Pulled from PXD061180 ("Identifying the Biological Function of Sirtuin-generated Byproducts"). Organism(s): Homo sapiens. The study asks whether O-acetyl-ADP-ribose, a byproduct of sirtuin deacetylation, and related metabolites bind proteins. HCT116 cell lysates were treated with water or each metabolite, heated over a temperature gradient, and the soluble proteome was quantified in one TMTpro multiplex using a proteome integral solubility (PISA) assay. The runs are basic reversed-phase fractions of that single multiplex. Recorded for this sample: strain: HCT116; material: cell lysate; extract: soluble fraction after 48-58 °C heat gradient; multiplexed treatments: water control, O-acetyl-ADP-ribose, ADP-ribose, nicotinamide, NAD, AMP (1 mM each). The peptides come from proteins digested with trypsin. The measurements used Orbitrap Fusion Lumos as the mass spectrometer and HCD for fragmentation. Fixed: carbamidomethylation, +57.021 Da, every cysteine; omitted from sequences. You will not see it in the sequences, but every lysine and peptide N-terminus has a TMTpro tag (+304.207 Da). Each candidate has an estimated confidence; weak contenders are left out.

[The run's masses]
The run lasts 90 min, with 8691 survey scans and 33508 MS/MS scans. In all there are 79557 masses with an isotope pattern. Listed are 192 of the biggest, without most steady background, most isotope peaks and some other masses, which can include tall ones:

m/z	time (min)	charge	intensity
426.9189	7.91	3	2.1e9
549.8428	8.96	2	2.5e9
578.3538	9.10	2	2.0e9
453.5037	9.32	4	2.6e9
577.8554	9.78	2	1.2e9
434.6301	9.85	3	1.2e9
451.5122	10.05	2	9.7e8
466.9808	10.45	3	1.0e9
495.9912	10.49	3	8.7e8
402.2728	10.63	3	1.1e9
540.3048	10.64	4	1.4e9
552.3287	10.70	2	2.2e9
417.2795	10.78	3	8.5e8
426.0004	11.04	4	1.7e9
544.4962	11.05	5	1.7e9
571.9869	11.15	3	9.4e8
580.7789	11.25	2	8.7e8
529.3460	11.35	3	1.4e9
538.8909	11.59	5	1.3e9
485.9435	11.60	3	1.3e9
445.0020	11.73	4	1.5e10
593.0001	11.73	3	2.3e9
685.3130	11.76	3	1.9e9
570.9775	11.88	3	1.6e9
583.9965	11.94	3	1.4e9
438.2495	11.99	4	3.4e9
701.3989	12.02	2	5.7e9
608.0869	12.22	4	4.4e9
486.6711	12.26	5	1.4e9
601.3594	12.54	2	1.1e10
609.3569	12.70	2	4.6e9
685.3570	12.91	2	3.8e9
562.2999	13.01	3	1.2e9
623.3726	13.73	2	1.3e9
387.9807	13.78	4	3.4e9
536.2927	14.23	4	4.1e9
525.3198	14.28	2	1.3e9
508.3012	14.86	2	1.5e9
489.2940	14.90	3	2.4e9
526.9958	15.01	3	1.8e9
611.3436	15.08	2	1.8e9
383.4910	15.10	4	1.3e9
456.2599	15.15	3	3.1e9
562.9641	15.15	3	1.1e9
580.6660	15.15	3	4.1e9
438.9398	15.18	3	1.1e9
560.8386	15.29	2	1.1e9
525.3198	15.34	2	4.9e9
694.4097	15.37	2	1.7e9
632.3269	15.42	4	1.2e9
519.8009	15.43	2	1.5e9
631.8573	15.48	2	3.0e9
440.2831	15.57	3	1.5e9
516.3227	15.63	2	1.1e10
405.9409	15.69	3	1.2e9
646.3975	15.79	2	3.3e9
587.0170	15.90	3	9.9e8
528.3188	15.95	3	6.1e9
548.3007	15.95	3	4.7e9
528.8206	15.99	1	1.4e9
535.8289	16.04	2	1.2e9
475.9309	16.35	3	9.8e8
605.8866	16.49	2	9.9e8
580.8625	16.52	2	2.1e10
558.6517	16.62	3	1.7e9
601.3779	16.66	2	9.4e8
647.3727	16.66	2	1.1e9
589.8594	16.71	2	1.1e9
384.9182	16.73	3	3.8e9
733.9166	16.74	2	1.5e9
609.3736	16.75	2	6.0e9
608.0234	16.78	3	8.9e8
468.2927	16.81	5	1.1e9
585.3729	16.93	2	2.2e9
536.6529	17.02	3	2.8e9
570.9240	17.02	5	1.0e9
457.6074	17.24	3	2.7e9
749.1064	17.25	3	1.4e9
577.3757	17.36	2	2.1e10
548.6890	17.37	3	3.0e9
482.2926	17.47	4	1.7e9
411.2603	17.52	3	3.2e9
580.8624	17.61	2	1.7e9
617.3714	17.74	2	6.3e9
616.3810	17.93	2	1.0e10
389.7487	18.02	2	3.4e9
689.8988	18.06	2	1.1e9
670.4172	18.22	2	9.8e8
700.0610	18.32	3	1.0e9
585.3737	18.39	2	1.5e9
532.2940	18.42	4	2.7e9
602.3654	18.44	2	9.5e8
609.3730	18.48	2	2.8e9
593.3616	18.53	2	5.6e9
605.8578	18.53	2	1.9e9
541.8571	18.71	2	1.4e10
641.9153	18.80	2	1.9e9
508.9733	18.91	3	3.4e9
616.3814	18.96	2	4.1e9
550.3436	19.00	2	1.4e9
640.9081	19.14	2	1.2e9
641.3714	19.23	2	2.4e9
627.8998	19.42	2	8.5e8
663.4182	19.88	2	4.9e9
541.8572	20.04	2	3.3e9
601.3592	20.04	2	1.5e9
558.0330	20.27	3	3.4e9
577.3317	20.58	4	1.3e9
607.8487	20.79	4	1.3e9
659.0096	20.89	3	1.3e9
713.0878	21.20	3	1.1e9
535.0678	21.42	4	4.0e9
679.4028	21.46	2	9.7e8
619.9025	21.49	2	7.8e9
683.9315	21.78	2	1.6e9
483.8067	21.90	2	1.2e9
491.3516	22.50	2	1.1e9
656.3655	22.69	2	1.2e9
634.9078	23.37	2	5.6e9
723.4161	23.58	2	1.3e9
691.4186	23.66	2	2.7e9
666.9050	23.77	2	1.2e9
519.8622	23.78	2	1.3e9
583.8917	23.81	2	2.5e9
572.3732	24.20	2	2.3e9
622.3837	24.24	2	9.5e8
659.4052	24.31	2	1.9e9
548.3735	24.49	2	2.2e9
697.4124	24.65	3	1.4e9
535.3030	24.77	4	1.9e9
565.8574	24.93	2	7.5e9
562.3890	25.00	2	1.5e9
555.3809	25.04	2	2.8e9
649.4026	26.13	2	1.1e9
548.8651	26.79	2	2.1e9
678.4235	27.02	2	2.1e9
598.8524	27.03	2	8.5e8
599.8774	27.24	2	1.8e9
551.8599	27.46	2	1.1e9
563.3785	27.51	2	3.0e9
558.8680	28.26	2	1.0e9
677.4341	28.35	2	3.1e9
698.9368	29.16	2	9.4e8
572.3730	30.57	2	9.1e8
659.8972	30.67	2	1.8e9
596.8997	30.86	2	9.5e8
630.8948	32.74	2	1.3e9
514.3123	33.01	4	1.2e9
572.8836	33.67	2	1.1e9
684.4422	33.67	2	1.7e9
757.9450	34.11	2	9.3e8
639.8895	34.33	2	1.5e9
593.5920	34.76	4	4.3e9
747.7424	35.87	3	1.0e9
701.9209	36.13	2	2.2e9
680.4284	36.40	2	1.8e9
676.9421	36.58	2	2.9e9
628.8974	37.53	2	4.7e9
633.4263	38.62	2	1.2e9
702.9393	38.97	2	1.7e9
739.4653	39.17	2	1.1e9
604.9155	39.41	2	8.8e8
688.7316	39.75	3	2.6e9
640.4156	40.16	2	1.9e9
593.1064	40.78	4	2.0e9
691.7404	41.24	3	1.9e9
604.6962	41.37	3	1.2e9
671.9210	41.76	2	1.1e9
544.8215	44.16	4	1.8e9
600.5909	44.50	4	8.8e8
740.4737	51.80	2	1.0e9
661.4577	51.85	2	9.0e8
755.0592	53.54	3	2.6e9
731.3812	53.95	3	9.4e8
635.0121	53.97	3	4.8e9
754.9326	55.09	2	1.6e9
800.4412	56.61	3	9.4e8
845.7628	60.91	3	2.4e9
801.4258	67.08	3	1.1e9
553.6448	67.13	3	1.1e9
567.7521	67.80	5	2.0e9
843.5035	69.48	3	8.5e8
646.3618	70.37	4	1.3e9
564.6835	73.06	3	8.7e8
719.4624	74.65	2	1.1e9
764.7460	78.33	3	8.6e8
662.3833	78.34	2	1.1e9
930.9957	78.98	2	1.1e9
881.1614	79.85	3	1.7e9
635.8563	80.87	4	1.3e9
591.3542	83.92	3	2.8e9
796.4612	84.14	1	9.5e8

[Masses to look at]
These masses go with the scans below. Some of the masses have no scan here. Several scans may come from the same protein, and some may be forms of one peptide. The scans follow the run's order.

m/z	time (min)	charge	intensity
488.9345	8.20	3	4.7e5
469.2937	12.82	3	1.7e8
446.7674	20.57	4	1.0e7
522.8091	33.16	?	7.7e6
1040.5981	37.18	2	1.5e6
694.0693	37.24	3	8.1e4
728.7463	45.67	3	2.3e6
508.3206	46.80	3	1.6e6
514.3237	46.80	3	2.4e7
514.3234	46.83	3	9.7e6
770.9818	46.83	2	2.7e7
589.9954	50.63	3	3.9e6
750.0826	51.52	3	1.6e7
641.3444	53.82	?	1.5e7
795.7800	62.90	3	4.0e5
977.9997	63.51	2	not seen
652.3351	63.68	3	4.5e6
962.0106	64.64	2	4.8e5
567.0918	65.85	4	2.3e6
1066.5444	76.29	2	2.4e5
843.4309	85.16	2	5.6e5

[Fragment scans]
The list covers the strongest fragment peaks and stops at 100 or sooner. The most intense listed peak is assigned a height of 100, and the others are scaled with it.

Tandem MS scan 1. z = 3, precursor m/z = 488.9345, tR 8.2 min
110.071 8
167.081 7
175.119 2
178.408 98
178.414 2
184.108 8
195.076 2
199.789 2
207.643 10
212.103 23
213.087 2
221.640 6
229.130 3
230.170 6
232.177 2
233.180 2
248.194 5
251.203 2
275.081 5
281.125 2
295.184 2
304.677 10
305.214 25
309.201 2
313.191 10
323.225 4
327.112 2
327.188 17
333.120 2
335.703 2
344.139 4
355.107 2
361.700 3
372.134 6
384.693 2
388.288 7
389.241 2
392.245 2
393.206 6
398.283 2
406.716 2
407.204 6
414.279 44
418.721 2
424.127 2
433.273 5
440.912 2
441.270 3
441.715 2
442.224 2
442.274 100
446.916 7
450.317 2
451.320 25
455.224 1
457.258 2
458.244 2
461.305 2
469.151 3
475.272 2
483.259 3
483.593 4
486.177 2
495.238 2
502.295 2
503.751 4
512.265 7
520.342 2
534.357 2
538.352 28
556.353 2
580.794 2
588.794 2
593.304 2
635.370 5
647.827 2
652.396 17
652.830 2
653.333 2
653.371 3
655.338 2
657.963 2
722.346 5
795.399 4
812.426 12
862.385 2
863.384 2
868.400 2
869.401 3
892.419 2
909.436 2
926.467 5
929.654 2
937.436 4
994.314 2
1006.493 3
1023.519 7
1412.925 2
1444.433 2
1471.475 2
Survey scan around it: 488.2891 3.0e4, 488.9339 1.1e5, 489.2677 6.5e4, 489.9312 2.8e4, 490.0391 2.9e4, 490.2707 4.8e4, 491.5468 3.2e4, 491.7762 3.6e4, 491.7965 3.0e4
Top hit: HPNCNSK
ID confidence: very strong, 99%
Could also be: -
Peak labels:
mz,ion
451.320,y1
538.352,y2
652.396,y3
812.426,y4
406.716,y4++
926.467,y5
1023.519,y6
512.265,y6++
442.274,b1
221.640,b1++
653.371,b3
327.188,b3++
407.204,b4++
520.342,y2-H2O
1006.493,y6-NH3
503.751,y6-NH3++
909.436,b5-H2O
455.224,b5-H2O++
414.279,a1
483.259,precursor-NH3+++
184.108,int. PN-CO
212.103,int. PN
275.081,int. NC
372.134,int. PNC
486.177,int. PNCN
110.071,imm H
305.214,tag ion
483.593,precursor-NH3+++ M+1

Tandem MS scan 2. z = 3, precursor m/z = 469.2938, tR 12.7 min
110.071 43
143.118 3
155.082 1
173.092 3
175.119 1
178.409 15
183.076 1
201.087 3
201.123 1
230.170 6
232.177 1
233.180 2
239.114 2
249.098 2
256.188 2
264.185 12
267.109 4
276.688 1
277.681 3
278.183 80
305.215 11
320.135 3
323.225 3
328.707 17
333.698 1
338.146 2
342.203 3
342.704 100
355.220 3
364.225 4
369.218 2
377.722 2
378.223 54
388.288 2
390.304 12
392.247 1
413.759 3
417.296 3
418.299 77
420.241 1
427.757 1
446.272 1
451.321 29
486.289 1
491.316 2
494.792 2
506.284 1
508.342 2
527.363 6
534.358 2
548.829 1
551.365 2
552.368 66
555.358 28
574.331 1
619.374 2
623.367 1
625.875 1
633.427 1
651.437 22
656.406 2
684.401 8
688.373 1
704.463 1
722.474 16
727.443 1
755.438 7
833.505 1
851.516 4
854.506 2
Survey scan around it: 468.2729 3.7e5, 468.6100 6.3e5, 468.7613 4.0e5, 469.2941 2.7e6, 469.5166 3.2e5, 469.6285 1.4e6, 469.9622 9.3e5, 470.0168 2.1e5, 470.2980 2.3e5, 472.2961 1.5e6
Top hit: IHEAVTK
ID confidence: very strong, 99%
Could also be: -
Peak labels:
mz,ion
451.321,y1
552.368,y2
276.688,y2++
651.437,y3
722.474,y4
851.516,y5
494.792,y6++
418.299,b1
555.358,b2
278.183,b2++
684.401,b3
342.704,b3++
755.438,b4
378.223,b4++
854.506,b5
427.757,b5++
534.358,y2-H2O
633.427,y3-H2O
704.463,y4-H2O
833.505,y5-H2O
333.698,b3-H2O++
369.218,b4-H2O++
390.304,a1
527.363,a2
656.406,a3
727.443,a4
173.092,int. EA-CO
183.076,int. EA-H2O
201.087,int. EA
201.123,int. VT
239.114,int. HE-CO
249.098,int. HE-H2O
267.109,int. HE
320.135,int. HEA-H2O
338.146,int. HEA
110.071,imm H
305.215,tag ion

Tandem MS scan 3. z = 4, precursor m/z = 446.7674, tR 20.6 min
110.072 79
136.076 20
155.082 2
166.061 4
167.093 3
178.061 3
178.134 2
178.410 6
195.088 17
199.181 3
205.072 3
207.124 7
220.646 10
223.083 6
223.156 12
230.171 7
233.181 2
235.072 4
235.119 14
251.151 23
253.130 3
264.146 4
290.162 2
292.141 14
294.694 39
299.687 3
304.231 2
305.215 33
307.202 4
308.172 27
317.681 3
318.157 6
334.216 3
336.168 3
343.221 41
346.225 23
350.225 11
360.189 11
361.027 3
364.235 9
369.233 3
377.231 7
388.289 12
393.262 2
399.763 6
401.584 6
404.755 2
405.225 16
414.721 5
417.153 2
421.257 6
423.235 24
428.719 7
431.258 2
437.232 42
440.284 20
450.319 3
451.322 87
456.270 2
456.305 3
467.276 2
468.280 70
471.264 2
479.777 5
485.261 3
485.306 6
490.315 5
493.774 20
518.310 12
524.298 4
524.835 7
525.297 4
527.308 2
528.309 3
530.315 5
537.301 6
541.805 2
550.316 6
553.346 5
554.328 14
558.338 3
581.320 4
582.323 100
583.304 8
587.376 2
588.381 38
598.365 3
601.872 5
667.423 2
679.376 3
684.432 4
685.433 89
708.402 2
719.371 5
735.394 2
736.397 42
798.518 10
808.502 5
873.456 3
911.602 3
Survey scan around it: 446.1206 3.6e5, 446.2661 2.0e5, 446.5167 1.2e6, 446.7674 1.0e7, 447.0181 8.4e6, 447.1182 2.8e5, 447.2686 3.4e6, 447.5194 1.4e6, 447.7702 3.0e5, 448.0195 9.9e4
Top hit: YNPGHLLPHK
ID confidence: very strong, 99%
Could also be: -
Peak labels:
mz,ion
451.322,y1
588.381,y2
294.694,y2++
685.433,y3
343.221,y3++
798.518,y4
399.763,y4++
911.602,y5
456.305,y5++
524.835,y6++
350.225,y6+++
553.346,y7++
369.233,y7+++
601.872,y8++
401.584,y8+++
468.280,b1
582.323,b2
679.376,b3
736.397,b4
873.456,b5
437.232,b5++
493.774,b6++
550.316,b7++
667.423,y3-H2O
719.371,b4-NH3
428.719,b5-NH3++
485.261,b6-NH3++
541.805,b7-NH3++
440.284,a1
554.328,a2
708.402,a4
155.082,int. PG
167.093,int. GH-CO
195.088,int. GH
207.124,int. PH-CO
223.156,int. HL-CO
235.119,int. PH
251.151,int. HL
292.141,int. PGH
308.172,int. GHL
364.235,int. HLL
405.225,int. PGHL
421.257,int. GHLL
518.310,int. PGHLL
110.072,imm H
136.076,imm Y
305.215,tag ion

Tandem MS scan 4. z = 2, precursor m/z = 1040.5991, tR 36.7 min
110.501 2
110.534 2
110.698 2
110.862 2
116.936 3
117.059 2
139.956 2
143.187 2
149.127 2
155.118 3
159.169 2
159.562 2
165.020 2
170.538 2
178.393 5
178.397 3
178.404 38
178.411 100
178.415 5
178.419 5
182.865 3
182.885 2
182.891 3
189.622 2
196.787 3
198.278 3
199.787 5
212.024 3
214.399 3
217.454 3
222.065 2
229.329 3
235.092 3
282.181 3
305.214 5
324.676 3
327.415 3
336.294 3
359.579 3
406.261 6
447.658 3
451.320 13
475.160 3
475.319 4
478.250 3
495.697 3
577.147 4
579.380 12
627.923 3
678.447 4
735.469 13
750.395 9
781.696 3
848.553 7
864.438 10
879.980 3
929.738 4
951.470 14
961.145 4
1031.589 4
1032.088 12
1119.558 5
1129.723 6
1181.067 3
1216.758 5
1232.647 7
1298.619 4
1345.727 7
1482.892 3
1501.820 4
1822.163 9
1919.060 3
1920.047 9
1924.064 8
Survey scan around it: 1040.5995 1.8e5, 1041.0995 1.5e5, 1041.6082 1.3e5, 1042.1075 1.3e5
Top hit: TSQENSPALLGVQK
ID confidence: very strong, 99%
Could also be: -
Peak labels:
mz,ion
451.320,y1
579.380,y2
678.447,y3
735.469,y4
848.553,y5
1129.723,y8
1216.758,y9
406.261,b1
750.395,b4
864.438,b5
951.470,b6
1119.558,b8
1232.647,b9
1345.727,b10
1501.820,b12
1031.589,precursor-H2O++
1032.088,precursor-NH3++
282.181,int. PAL
305.214,tag ion

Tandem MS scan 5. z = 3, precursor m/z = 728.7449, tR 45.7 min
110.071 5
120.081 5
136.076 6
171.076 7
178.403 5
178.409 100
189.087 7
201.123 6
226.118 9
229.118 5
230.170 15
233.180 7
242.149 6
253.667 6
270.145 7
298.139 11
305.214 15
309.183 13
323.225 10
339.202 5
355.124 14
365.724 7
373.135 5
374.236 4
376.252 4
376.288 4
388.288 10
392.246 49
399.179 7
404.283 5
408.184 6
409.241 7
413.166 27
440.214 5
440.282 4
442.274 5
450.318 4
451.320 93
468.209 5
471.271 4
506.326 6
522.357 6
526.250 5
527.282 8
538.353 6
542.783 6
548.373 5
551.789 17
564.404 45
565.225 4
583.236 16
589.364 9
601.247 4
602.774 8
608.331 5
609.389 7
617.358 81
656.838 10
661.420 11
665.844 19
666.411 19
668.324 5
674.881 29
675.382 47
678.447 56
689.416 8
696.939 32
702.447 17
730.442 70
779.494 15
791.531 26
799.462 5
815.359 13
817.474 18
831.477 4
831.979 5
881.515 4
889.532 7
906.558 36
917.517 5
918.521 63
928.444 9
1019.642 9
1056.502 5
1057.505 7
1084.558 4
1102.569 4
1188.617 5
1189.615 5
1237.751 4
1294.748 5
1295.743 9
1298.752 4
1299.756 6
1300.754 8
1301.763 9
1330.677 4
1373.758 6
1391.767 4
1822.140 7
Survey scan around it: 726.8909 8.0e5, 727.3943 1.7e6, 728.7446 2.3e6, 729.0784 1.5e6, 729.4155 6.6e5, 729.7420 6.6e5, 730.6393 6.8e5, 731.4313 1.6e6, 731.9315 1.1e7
Top hit: no confident match

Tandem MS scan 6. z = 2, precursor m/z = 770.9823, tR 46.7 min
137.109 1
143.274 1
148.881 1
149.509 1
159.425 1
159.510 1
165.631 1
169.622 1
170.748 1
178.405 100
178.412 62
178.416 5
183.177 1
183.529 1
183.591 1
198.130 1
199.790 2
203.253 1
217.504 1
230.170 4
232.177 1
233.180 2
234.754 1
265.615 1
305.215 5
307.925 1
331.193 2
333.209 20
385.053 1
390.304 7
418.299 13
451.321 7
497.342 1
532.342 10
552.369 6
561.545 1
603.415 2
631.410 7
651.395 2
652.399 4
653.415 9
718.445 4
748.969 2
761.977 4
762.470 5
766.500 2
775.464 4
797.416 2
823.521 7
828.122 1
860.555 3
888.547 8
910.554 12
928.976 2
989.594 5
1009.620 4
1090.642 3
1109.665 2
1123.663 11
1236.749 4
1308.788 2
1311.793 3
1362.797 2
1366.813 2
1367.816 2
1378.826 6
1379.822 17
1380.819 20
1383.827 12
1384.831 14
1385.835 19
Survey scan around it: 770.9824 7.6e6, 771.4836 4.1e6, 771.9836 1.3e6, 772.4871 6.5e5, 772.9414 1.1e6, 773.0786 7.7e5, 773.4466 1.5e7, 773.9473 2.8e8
Top hit: INVSGLTTK
ID confidence: very strong, 99%
Could also be: -
Peak labels:
mz,ion
451.321,y1
552.369,y2
653.415,y3
766.500,y4
823.521,y5
910.554,y6
1009.620,y7
1123.663,y8
418.299,b1
532.342,b2
631.410,b3
718.445,b4
775.464,b5
888.547,b6
989.594,b7
1090.642,b8
390.304,a1
603.415,a3
860.555,a6
761.977,precursor-H2O++
762.470,precursor-NH3++
305.215,tag ion

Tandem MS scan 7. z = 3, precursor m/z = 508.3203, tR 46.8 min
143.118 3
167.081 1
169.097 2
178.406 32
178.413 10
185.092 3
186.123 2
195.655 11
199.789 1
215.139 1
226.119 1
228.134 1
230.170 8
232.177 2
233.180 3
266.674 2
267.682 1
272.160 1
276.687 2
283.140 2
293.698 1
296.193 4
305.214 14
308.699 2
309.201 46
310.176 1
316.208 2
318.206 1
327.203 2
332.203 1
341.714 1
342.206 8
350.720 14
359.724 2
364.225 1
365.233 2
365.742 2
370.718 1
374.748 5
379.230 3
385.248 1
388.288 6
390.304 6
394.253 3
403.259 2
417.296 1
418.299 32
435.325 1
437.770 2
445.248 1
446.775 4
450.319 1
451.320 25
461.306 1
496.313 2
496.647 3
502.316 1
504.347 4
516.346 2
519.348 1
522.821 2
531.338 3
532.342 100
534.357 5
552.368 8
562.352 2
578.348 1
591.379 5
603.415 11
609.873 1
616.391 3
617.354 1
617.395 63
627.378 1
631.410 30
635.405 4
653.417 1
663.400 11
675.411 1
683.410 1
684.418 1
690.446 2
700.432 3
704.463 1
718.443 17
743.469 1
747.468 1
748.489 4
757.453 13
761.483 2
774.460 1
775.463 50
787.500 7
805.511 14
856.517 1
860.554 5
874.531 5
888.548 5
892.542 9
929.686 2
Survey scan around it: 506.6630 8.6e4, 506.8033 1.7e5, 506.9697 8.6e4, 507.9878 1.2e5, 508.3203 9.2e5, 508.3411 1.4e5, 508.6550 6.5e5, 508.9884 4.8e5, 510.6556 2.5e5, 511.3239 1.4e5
Top hit: unidentified

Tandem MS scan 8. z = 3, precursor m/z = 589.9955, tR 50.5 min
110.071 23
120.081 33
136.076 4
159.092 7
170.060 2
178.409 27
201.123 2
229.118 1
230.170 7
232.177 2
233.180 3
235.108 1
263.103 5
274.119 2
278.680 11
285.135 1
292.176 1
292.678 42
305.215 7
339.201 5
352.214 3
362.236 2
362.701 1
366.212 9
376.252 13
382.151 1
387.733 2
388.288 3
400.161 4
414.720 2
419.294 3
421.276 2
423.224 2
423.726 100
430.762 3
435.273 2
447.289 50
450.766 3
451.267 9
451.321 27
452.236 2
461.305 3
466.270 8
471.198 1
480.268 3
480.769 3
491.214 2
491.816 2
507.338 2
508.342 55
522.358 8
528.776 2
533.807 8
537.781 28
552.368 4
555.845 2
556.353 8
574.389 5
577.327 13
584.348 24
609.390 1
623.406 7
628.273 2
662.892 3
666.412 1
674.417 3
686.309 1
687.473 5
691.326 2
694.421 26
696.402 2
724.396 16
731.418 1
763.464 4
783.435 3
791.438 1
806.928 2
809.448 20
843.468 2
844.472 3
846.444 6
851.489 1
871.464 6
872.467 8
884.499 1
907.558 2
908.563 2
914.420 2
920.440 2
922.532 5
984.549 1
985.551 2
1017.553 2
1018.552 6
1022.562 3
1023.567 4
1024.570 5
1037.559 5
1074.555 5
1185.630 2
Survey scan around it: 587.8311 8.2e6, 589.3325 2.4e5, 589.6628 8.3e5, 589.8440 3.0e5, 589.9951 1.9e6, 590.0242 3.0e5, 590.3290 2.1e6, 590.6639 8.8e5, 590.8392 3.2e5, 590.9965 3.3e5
Top hit: AAHFDIDWGK
ID confidence: very strong, 99%
Could also be: -
Peak labels:
mz,ion
451.321,y1
508.342,y2
694.421,y3
809.448,y4
922.532,y5
1037.559,y6
376.252,b1
447.289,b2
584.348,b3
292.678,b3++
731.418,b4
366.212,b4++
846.444,b5
423.726,b5++
480.268,b6++
1074.555,b7
537.781,b7++
339.201,y3-NH3++
791.438,y4-H2O
414.720,b5-H2O++
528.776,b7-H2O++
419.294,a2
556.353,a3
201.123,int. DI-CO
229.118,int. DI
235.108,int. FD-CO
263.103,int. FD
285.135,int. HF
400.161,int. HFD
471.198,int. AHFD
491.214,int. FDID
110.071,imm H
120.081,imm F
159.092,imm W
305.215,tag ion
480.769,b6++ M+1

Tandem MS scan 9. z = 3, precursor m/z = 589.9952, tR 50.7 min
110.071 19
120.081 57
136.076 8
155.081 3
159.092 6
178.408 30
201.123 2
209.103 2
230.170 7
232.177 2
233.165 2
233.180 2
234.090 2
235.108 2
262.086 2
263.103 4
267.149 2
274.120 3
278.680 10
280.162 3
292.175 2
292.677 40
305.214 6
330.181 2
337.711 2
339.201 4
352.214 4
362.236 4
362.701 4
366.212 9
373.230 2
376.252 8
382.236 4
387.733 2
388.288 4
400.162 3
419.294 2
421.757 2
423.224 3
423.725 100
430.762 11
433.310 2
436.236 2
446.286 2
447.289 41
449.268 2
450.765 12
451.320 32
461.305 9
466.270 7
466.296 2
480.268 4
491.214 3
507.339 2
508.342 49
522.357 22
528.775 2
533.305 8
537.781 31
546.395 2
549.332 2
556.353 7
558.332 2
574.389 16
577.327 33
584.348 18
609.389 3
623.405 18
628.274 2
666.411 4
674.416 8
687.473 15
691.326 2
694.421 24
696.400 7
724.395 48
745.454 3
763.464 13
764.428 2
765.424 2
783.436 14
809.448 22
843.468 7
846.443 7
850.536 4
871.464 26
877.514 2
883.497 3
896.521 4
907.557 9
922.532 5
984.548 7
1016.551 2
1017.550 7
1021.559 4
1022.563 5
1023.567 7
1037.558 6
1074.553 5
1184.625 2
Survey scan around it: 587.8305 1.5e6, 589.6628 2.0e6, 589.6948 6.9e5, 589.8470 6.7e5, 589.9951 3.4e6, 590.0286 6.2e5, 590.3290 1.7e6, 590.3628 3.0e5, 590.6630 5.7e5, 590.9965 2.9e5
Same precursor as scan 8 and at about the same time. Shared peaks include that scan's b7, b7++, y1, y2, y3, y4, y5 and y6.
Top hit: AAHFDIDWGK
ID confidence: very strong, 99%
Could also be: -
Peak labels:
mz,ion
451.320,y1
508.342,y2
694.421,y3
809.448,y4
922.532,y5
1037.558,y6
1184.625,y7
376.252,b1
447.289,b2
584.348,b3
292.677,b3++
366.212,b4++
846.443,b5
423.725,b5++
480.268,b6++
1074.553,b7
537.781,b7++
433.310,y1-H2O
339.201,y3-NH3++
528.775,b7-H2O++
419.294,a2
556.353,a3
209.103,int. AH
235.108,int. FD-CO
263.103,int. FD
400.162,int. HFD
491.214,int. FDID
110.071,imm H
120.081,imm F
159.092,imm W
305.214,tag ion

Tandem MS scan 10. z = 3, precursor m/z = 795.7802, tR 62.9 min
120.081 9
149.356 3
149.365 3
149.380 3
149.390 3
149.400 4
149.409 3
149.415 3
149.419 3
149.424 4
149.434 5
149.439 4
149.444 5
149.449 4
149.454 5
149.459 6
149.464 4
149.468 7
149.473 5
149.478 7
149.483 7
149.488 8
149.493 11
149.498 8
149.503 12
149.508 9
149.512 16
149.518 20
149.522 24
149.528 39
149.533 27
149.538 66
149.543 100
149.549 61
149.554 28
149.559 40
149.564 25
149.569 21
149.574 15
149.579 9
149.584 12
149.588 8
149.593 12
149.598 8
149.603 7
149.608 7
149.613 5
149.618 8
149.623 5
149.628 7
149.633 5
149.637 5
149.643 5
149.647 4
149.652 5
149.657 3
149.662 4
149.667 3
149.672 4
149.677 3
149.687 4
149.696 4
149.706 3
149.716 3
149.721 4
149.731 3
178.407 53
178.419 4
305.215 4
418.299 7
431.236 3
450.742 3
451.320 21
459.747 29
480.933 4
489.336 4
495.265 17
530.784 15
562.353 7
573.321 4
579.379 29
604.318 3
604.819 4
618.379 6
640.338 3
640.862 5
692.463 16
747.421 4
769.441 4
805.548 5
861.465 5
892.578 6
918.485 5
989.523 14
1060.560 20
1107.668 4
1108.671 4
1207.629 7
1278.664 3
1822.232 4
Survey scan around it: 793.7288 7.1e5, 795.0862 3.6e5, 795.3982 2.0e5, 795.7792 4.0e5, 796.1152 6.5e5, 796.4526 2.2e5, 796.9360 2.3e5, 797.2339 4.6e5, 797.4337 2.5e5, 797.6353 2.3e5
Top hit: IAEENGAAFAGGTSLIQK
ID confidence: very strong, 99%
Could also be: -
Peak labels:
mz,ion
451.320,y1
579.379,y2
692.463,y3
805.548,y4
892.578,y5
1107.668,y8
418.299,b1
489.336,b2
618.379,b3
747.421,b4
861.465,b5
918.485,b6
989.523,b7
1060.560,b8
1207.629,b9
1278.664,b10
562.353,y2-NH3
120.081,imm F
305.215,tag ion
1108.671,y8 M+1

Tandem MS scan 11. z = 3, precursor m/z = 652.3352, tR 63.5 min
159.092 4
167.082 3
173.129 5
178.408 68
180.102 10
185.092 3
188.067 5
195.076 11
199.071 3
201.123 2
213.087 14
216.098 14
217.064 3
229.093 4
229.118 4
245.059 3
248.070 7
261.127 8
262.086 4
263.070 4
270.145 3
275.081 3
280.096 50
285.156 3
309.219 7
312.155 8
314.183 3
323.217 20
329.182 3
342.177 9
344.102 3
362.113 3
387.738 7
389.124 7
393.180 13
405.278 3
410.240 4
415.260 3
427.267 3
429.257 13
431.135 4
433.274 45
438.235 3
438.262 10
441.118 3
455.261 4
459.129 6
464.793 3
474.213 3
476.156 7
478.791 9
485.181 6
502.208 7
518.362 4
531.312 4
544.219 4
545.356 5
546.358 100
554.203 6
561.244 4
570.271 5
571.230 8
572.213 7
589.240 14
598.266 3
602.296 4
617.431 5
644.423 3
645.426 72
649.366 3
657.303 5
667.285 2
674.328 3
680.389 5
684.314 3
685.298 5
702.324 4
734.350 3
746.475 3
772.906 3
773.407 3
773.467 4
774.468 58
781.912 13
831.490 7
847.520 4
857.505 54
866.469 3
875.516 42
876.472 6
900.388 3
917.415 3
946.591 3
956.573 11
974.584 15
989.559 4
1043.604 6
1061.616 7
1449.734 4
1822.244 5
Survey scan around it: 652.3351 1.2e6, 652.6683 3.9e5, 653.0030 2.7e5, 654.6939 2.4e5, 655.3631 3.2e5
Top hit: QLVETVSCGGNLLM[Oxidation]N
ID confidence: very strong, 99%
Could also be: -
Peak labels:
mz,ion
280.096,y2
393.180,y3
734.350,y7
433.274,b1
546.358,b2
645.426,b3
774.468,b4
875.516,b5
974.584,b6
1061.616,b7
1449.734,b11
216.098,y2-CH4SO
262.086,y2-H2O
263.070,y2-NH3
329.182,y3-CH4SO
917.415,y9-CH4SO
857.505,b5-H2O
956.573,b6-H2O
1043.604,b7-H2O
405.278,a1
518.362,a2
617.431,a3
746.475,a4
847.520,a5
946.591,a6
173.129,int. TV-CO
201.123,int. TV
229.093,int. GGN
229.118,int. VE
248.070,int. SC
261.127,int. LM[Oxidation]
275.081,int. CGG
285.156,int. GNL
342.177,int. GGNL
362.113,int. SCGG
389.124,int. CGGN

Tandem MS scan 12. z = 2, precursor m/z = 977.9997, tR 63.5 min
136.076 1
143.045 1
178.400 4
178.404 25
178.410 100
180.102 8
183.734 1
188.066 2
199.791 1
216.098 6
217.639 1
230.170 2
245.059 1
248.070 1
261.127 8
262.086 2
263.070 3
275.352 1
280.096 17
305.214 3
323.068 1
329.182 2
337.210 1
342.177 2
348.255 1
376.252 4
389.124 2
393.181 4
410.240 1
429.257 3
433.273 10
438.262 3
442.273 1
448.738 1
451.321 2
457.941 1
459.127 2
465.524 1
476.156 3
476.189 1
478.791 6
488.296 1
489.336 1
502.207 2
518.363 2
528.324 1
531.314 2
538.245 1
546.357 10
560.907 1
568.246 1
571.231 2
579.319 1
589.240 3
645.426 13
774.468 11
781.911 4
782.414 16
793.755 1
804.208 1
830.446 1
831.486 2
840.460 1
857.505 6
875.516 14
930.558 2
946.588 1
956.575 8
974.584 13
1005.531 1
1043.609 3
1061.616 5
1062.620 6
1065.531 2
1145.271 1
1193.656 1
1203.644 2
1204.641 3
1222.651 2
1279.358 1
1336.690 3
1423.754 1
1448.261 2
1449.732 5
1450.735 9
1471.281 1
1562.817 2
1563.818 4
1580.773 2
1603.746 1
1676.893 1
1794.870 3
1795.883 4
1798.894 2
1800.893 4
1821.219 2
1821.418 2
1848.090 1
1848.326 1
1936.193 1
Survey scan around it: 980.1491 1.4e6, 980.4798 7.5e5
The same neutral mass as scan 11, in a different charge state and at about the same time. Shared peaks include that scan's b3, b4, b5, b6, b7, b11, y2 and y3.
Top hit: QLVETVSCGGNLLM[Oxidation]N
ID confidence: very strong, 99%
Could also be: -
Peak labels:
mz,ion
280.096,y2
393.181,y3
433.273,b1
546.357,b2
645.426,b3
774.468,b4
875.516,b5
974.584,b6
1061.616,b7
1449.732,b11
1562.817,b12
216.098,y2-CH4SO
262.086,y2-H2O
263.070,y2-NH3
329.182,y3-CH4SO
857.505,b5-H2O
956.575,b6-H2O
1043.609,b7-H2O
1203.644,b8-H2O
518.363,a2
946.588,a6
342.177,int. GGNL
389.124,int. CGGN
305.214,tag ion
1062.620,b7 M+1
1450.735,b11 M+1
1563.818,b12 M+1

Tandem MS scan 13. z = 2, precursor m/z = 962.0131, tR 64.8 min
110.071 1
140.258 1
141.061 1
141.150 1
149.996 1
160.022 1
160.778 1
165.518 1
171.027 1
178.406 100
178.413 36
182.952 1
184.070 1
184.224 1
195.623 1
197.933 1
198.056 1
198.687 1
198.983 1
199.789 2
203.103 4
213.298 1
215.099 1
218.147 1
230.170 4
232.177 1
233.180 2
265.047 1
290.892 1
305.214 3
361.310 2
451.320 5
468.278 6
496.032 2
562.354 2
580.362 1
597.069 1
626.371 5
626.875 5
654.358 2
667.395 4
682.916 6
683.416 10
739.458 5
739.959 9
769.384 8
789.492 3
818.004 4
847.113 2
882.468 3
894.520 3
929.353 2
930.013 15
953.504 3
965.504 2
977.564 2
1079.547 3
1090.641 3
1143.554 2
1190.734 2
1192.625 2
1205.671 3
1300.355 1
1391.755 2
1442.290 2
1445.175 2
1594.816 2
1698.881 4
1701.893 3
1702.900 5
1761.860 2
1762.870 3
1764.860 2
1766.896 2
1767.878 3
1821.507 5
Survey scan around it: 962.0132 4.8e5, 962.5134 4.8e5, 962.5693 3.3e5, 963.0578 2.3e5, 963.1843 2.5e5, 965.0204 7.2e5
Top hit: YWDLM[Oxidation]NLSEK
ID confidence: strong, 90%
Could also be: -
Peak labels:
mz,ion
451.320,y1
580.362,y2
667.395,y3
894.520,y5
468.278,b1
654.358,b2
769.384,b3
882.468,b4
1143.554,b6
562.354,y2-H2O
977.564,y6-CH4SO
1090.641,y7-CH4SO
1205.671,y8-CH4SO
1391.755,y9-CH4SO
965.504,b5-CH4SO
1079.547,b6-CH4SO
1192.625,b7-CH4SO
930.013,precursor-CH4SO++
953.504,precursor-NH3++
305.214,tag ion

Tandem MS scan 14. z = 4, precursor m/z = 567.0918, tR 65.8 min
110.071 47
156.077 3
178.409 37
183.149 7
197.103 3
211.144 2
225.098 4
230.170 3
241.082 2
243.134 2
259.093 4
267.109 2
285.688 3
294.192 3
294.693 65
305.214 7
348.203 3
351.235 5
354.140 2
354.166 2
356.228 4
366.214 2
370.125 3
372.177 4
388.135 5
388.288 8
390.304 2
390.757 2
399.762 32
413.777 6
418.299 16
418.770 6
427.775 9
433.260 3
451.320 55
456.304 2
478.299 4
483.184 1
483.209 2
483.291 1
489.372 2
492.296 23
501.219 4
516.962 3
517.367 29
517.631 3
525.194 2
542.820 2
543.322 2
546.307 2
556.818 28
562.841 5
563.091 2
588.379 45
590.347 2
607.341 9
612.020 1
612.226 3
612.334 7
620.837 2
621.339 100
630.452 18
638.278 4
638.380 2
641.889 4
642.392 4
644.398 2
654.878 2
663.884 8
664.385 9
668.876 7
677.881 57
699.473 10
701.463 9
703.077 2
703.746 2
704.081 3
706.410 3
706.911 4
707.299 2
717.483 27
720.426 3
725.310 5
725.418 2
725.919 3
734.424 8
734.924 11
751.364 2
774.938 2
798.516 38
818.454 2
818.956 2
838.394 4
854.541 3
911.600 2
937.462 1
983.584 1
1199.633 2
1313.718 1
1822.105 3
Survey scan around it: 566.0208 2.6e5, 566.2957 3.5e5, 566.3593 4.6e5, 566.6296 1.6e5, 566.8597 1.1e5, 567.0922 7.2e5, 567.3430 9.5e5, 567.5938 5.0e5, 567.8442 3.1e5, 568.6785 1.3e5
Top hit: LVISHEEELIPLHK
ID confidence: very strong, 99%
Could also be: -
Peak labels:
mz,ion
451.320,y1
588.379,y2
294.693,y2++
701.463,y3
351.235,y3++
798.516,y4
399.762,y4++
911.600,y5
456.304,y5++
641.889,y8++
706.410,y9++
774.938,y10++
516.962,y10+++
818.454,y11++
418.299,b1
517.367,b2
630.452,b3
717.483,b4
854.541,b5
427.775,b5++
983.584,b6
492.296,b6++
556.818,b7++
621.339,b8++
677.881,b9++
734.424,b10++
699.473,b4-H2O
418.770,b5-H2O++
483.291,b6-H2O++
612.334,b8-H2O++
668.876,b9-H2O++
725.418,b10-H2O++
390.304,a1
489.372,a2
562.841,precursor-NH3++++
183.149,int. IP-CO
197.103,int. SH-CO
211.144,int. IP
225.098,int. SH
241.082,int. EE-H2O
243.134,int. EL
259.093,int. EE
267.109,int. HE
348.203,int. PLH
354.140,int. SHE
354.166,int. EEL-H2O
370.125,int. EEE-H2O
372.177,int. EEL
388.135,int. EEE
483.184,int. SHEE
501.219,int. EEEL
525.194,int. HEEE
110.071,imm H
305.214,tag ion
563.091,precursor-NH3++++ M+1
642.392,y8++ M+1
706.911,y9++ M+1
725.919,b10-H2O++ M+1
734.924,b10++ M+1
818.956,y11++ M+1

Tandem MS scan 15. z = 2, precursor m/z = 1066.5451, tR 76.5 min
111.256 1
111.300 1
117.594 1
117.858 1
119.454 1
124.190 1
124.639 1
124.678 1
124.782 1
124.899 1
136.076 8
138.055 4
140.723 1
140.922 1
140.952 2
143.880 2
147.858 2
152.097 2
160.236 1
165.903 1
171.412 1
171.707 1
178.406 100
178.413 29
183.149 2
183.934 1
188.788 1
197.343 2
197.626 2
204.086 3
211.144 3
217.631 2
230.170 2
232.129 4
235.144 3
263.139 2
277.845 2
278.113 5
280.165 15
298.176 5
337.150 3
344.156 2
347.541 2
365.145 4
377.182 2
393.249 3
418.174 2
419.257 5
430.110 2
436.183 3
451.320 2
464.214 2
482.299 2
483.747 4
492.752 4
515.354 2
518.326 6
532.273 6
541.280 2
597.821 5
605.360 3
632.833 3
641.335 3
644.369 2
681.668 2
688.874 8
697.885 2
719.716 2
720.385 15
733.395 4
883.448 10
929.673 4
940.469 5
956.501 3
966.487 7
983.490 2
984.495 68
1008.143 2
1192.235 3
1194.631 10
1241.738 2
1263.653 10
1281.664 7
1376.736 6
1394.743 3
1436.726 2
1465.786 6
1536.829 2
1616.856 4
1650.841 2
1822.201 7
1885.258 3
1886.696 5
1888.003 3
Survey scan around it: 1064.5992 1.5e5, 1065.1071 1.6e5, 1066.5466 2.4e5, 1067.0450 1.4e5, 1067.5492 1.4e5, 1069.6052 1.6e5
Top hit: NVSDYTPLSLAASGGYVN
ID confidence: very strong, 99%
Could also be: -
Peak labels:
mz,ion
232.129,y2
419.257,b1
518.326,b2
605.360,b3
720.385,b4
883.448,b5
984.495,b6
1194.631,b8
1281.664,b9
1394.743,b10
1465.786,b11
1536.829,b12
377.182,y3-H2O
966.487,b6-H2O
1263.653,b9-H2O
1376.736,b10-H2O
956.501,a6
278.113,int. GGY
280.165,int. PLS-H2O
298.176,int. PLS
365.145,int. SGGY
482.299,int. PLSLA
136.076,imm Y

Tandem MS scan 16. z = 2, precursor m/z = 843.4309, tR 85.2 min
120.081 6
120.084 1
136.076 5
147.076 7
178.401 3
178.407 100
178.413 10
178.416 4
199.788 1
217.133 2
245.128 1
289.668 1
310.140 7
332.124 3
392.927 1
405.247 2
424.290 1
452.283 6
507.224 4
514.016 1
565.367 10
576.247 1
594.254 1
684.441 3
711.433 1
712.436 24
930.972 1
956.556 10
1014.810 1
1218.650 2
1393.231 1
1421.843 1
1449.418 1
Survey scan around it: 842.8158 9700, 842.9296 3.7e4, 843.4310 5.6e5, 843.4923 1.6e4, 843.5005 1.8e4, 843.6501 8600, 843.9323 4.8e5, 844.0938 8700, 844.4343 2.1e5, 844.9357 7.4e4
Top hit: FLFPFFDSAYQ
ID confidence: very strong, 99%
Could also be: -
Peak labels:
mz,ion
147.076,y1
310.140,y2
452.283,b1
565.367,b2
712.436,b3
956.556,b5
1218.650,b7
424.290,a1
684.441,a3
507.224,int. PFFD
594.254,int. PFFDS
120.081,imm F
136.076,imm Y

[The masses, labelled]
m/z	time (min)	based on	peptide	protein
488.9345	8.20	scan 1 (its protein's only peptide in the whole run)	HPNCNSK	GALNT10 (rests on one peptide)
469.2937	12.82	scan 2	IHEAVTK	GOT1
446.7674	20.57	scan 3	YNPGHLLPHK	FUCA2
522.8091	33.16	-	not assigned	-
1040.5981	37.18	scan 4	TSQENSPALLGVQK	ANKHD1
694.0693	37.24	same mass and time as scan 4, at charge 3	TSQENSPALLGVQK	ANKHD1
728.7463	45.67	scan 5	not assigned	-
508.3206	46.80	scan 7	not assigned	-
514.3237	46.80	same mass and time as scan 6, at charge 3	INVSGLTTK	GOT1
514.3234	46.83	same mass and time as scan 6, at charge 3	INVSGLTTK	GOT1
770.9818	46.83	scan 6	INVSGLTTK	GOT1
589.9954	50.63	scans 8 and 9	AAHFDIDWGK	CHD1
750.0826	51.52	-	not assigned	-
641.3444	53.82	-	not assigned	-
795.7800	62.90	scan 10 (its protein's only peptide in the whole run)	IAEENGAAFAGGTSLIQK	MRPL1 (rests on one peptide)
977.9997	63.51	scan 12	QLVETVSCGGNLLM[Oxidation]N	FUCA2
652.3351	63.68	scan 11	QLVETVSCGGNLLM[Oxidation]N	FUCA2
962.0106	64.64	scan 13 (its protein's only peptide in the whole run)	YWDLM[Oxidation]NLSEK	GTPBP4 (rests on one peptide)
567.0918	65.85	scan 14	LVISHEEELIPLHK	CHD1
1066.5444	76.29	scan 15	NVSDYTPLSLAASGGYVN	ANKHD1 (or a close relative)
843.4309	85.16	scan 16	FLFPFFDSAYQ	GOT1

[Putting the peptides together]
- Scans 2, 6 and 16: 3 peptides of Aspartate aminotransferase, cytoplasmic (GOT1, P17174). These scans cover residues 217-227, 388-396 and 405-411 of its 413 residues.
- Scans 3, 11 and 12: 2 peptides of Plasma alpha-L-fucosidase (FUCA2, Q9BTY2). These scans cover residues 281-290 and 322-336 of its 467 residues.
- Scans 4 and 15: 2 peptides of Ankyrin repeat and KH domain-containing protein 1 (ANKHD1, Q8IWZ3). These scans cover residues 735-748 and 1152-1169 of its 2542 residues. 1 of the peptides could also come from a close relative.
- Scans 8, 9 and 14: 2 peptides of Chromodomain-helicase-DNA-binding protein 1 (CHD1, O14646). These scans cover residues 1213-1226 and 1246-1255 of its 1710 residues.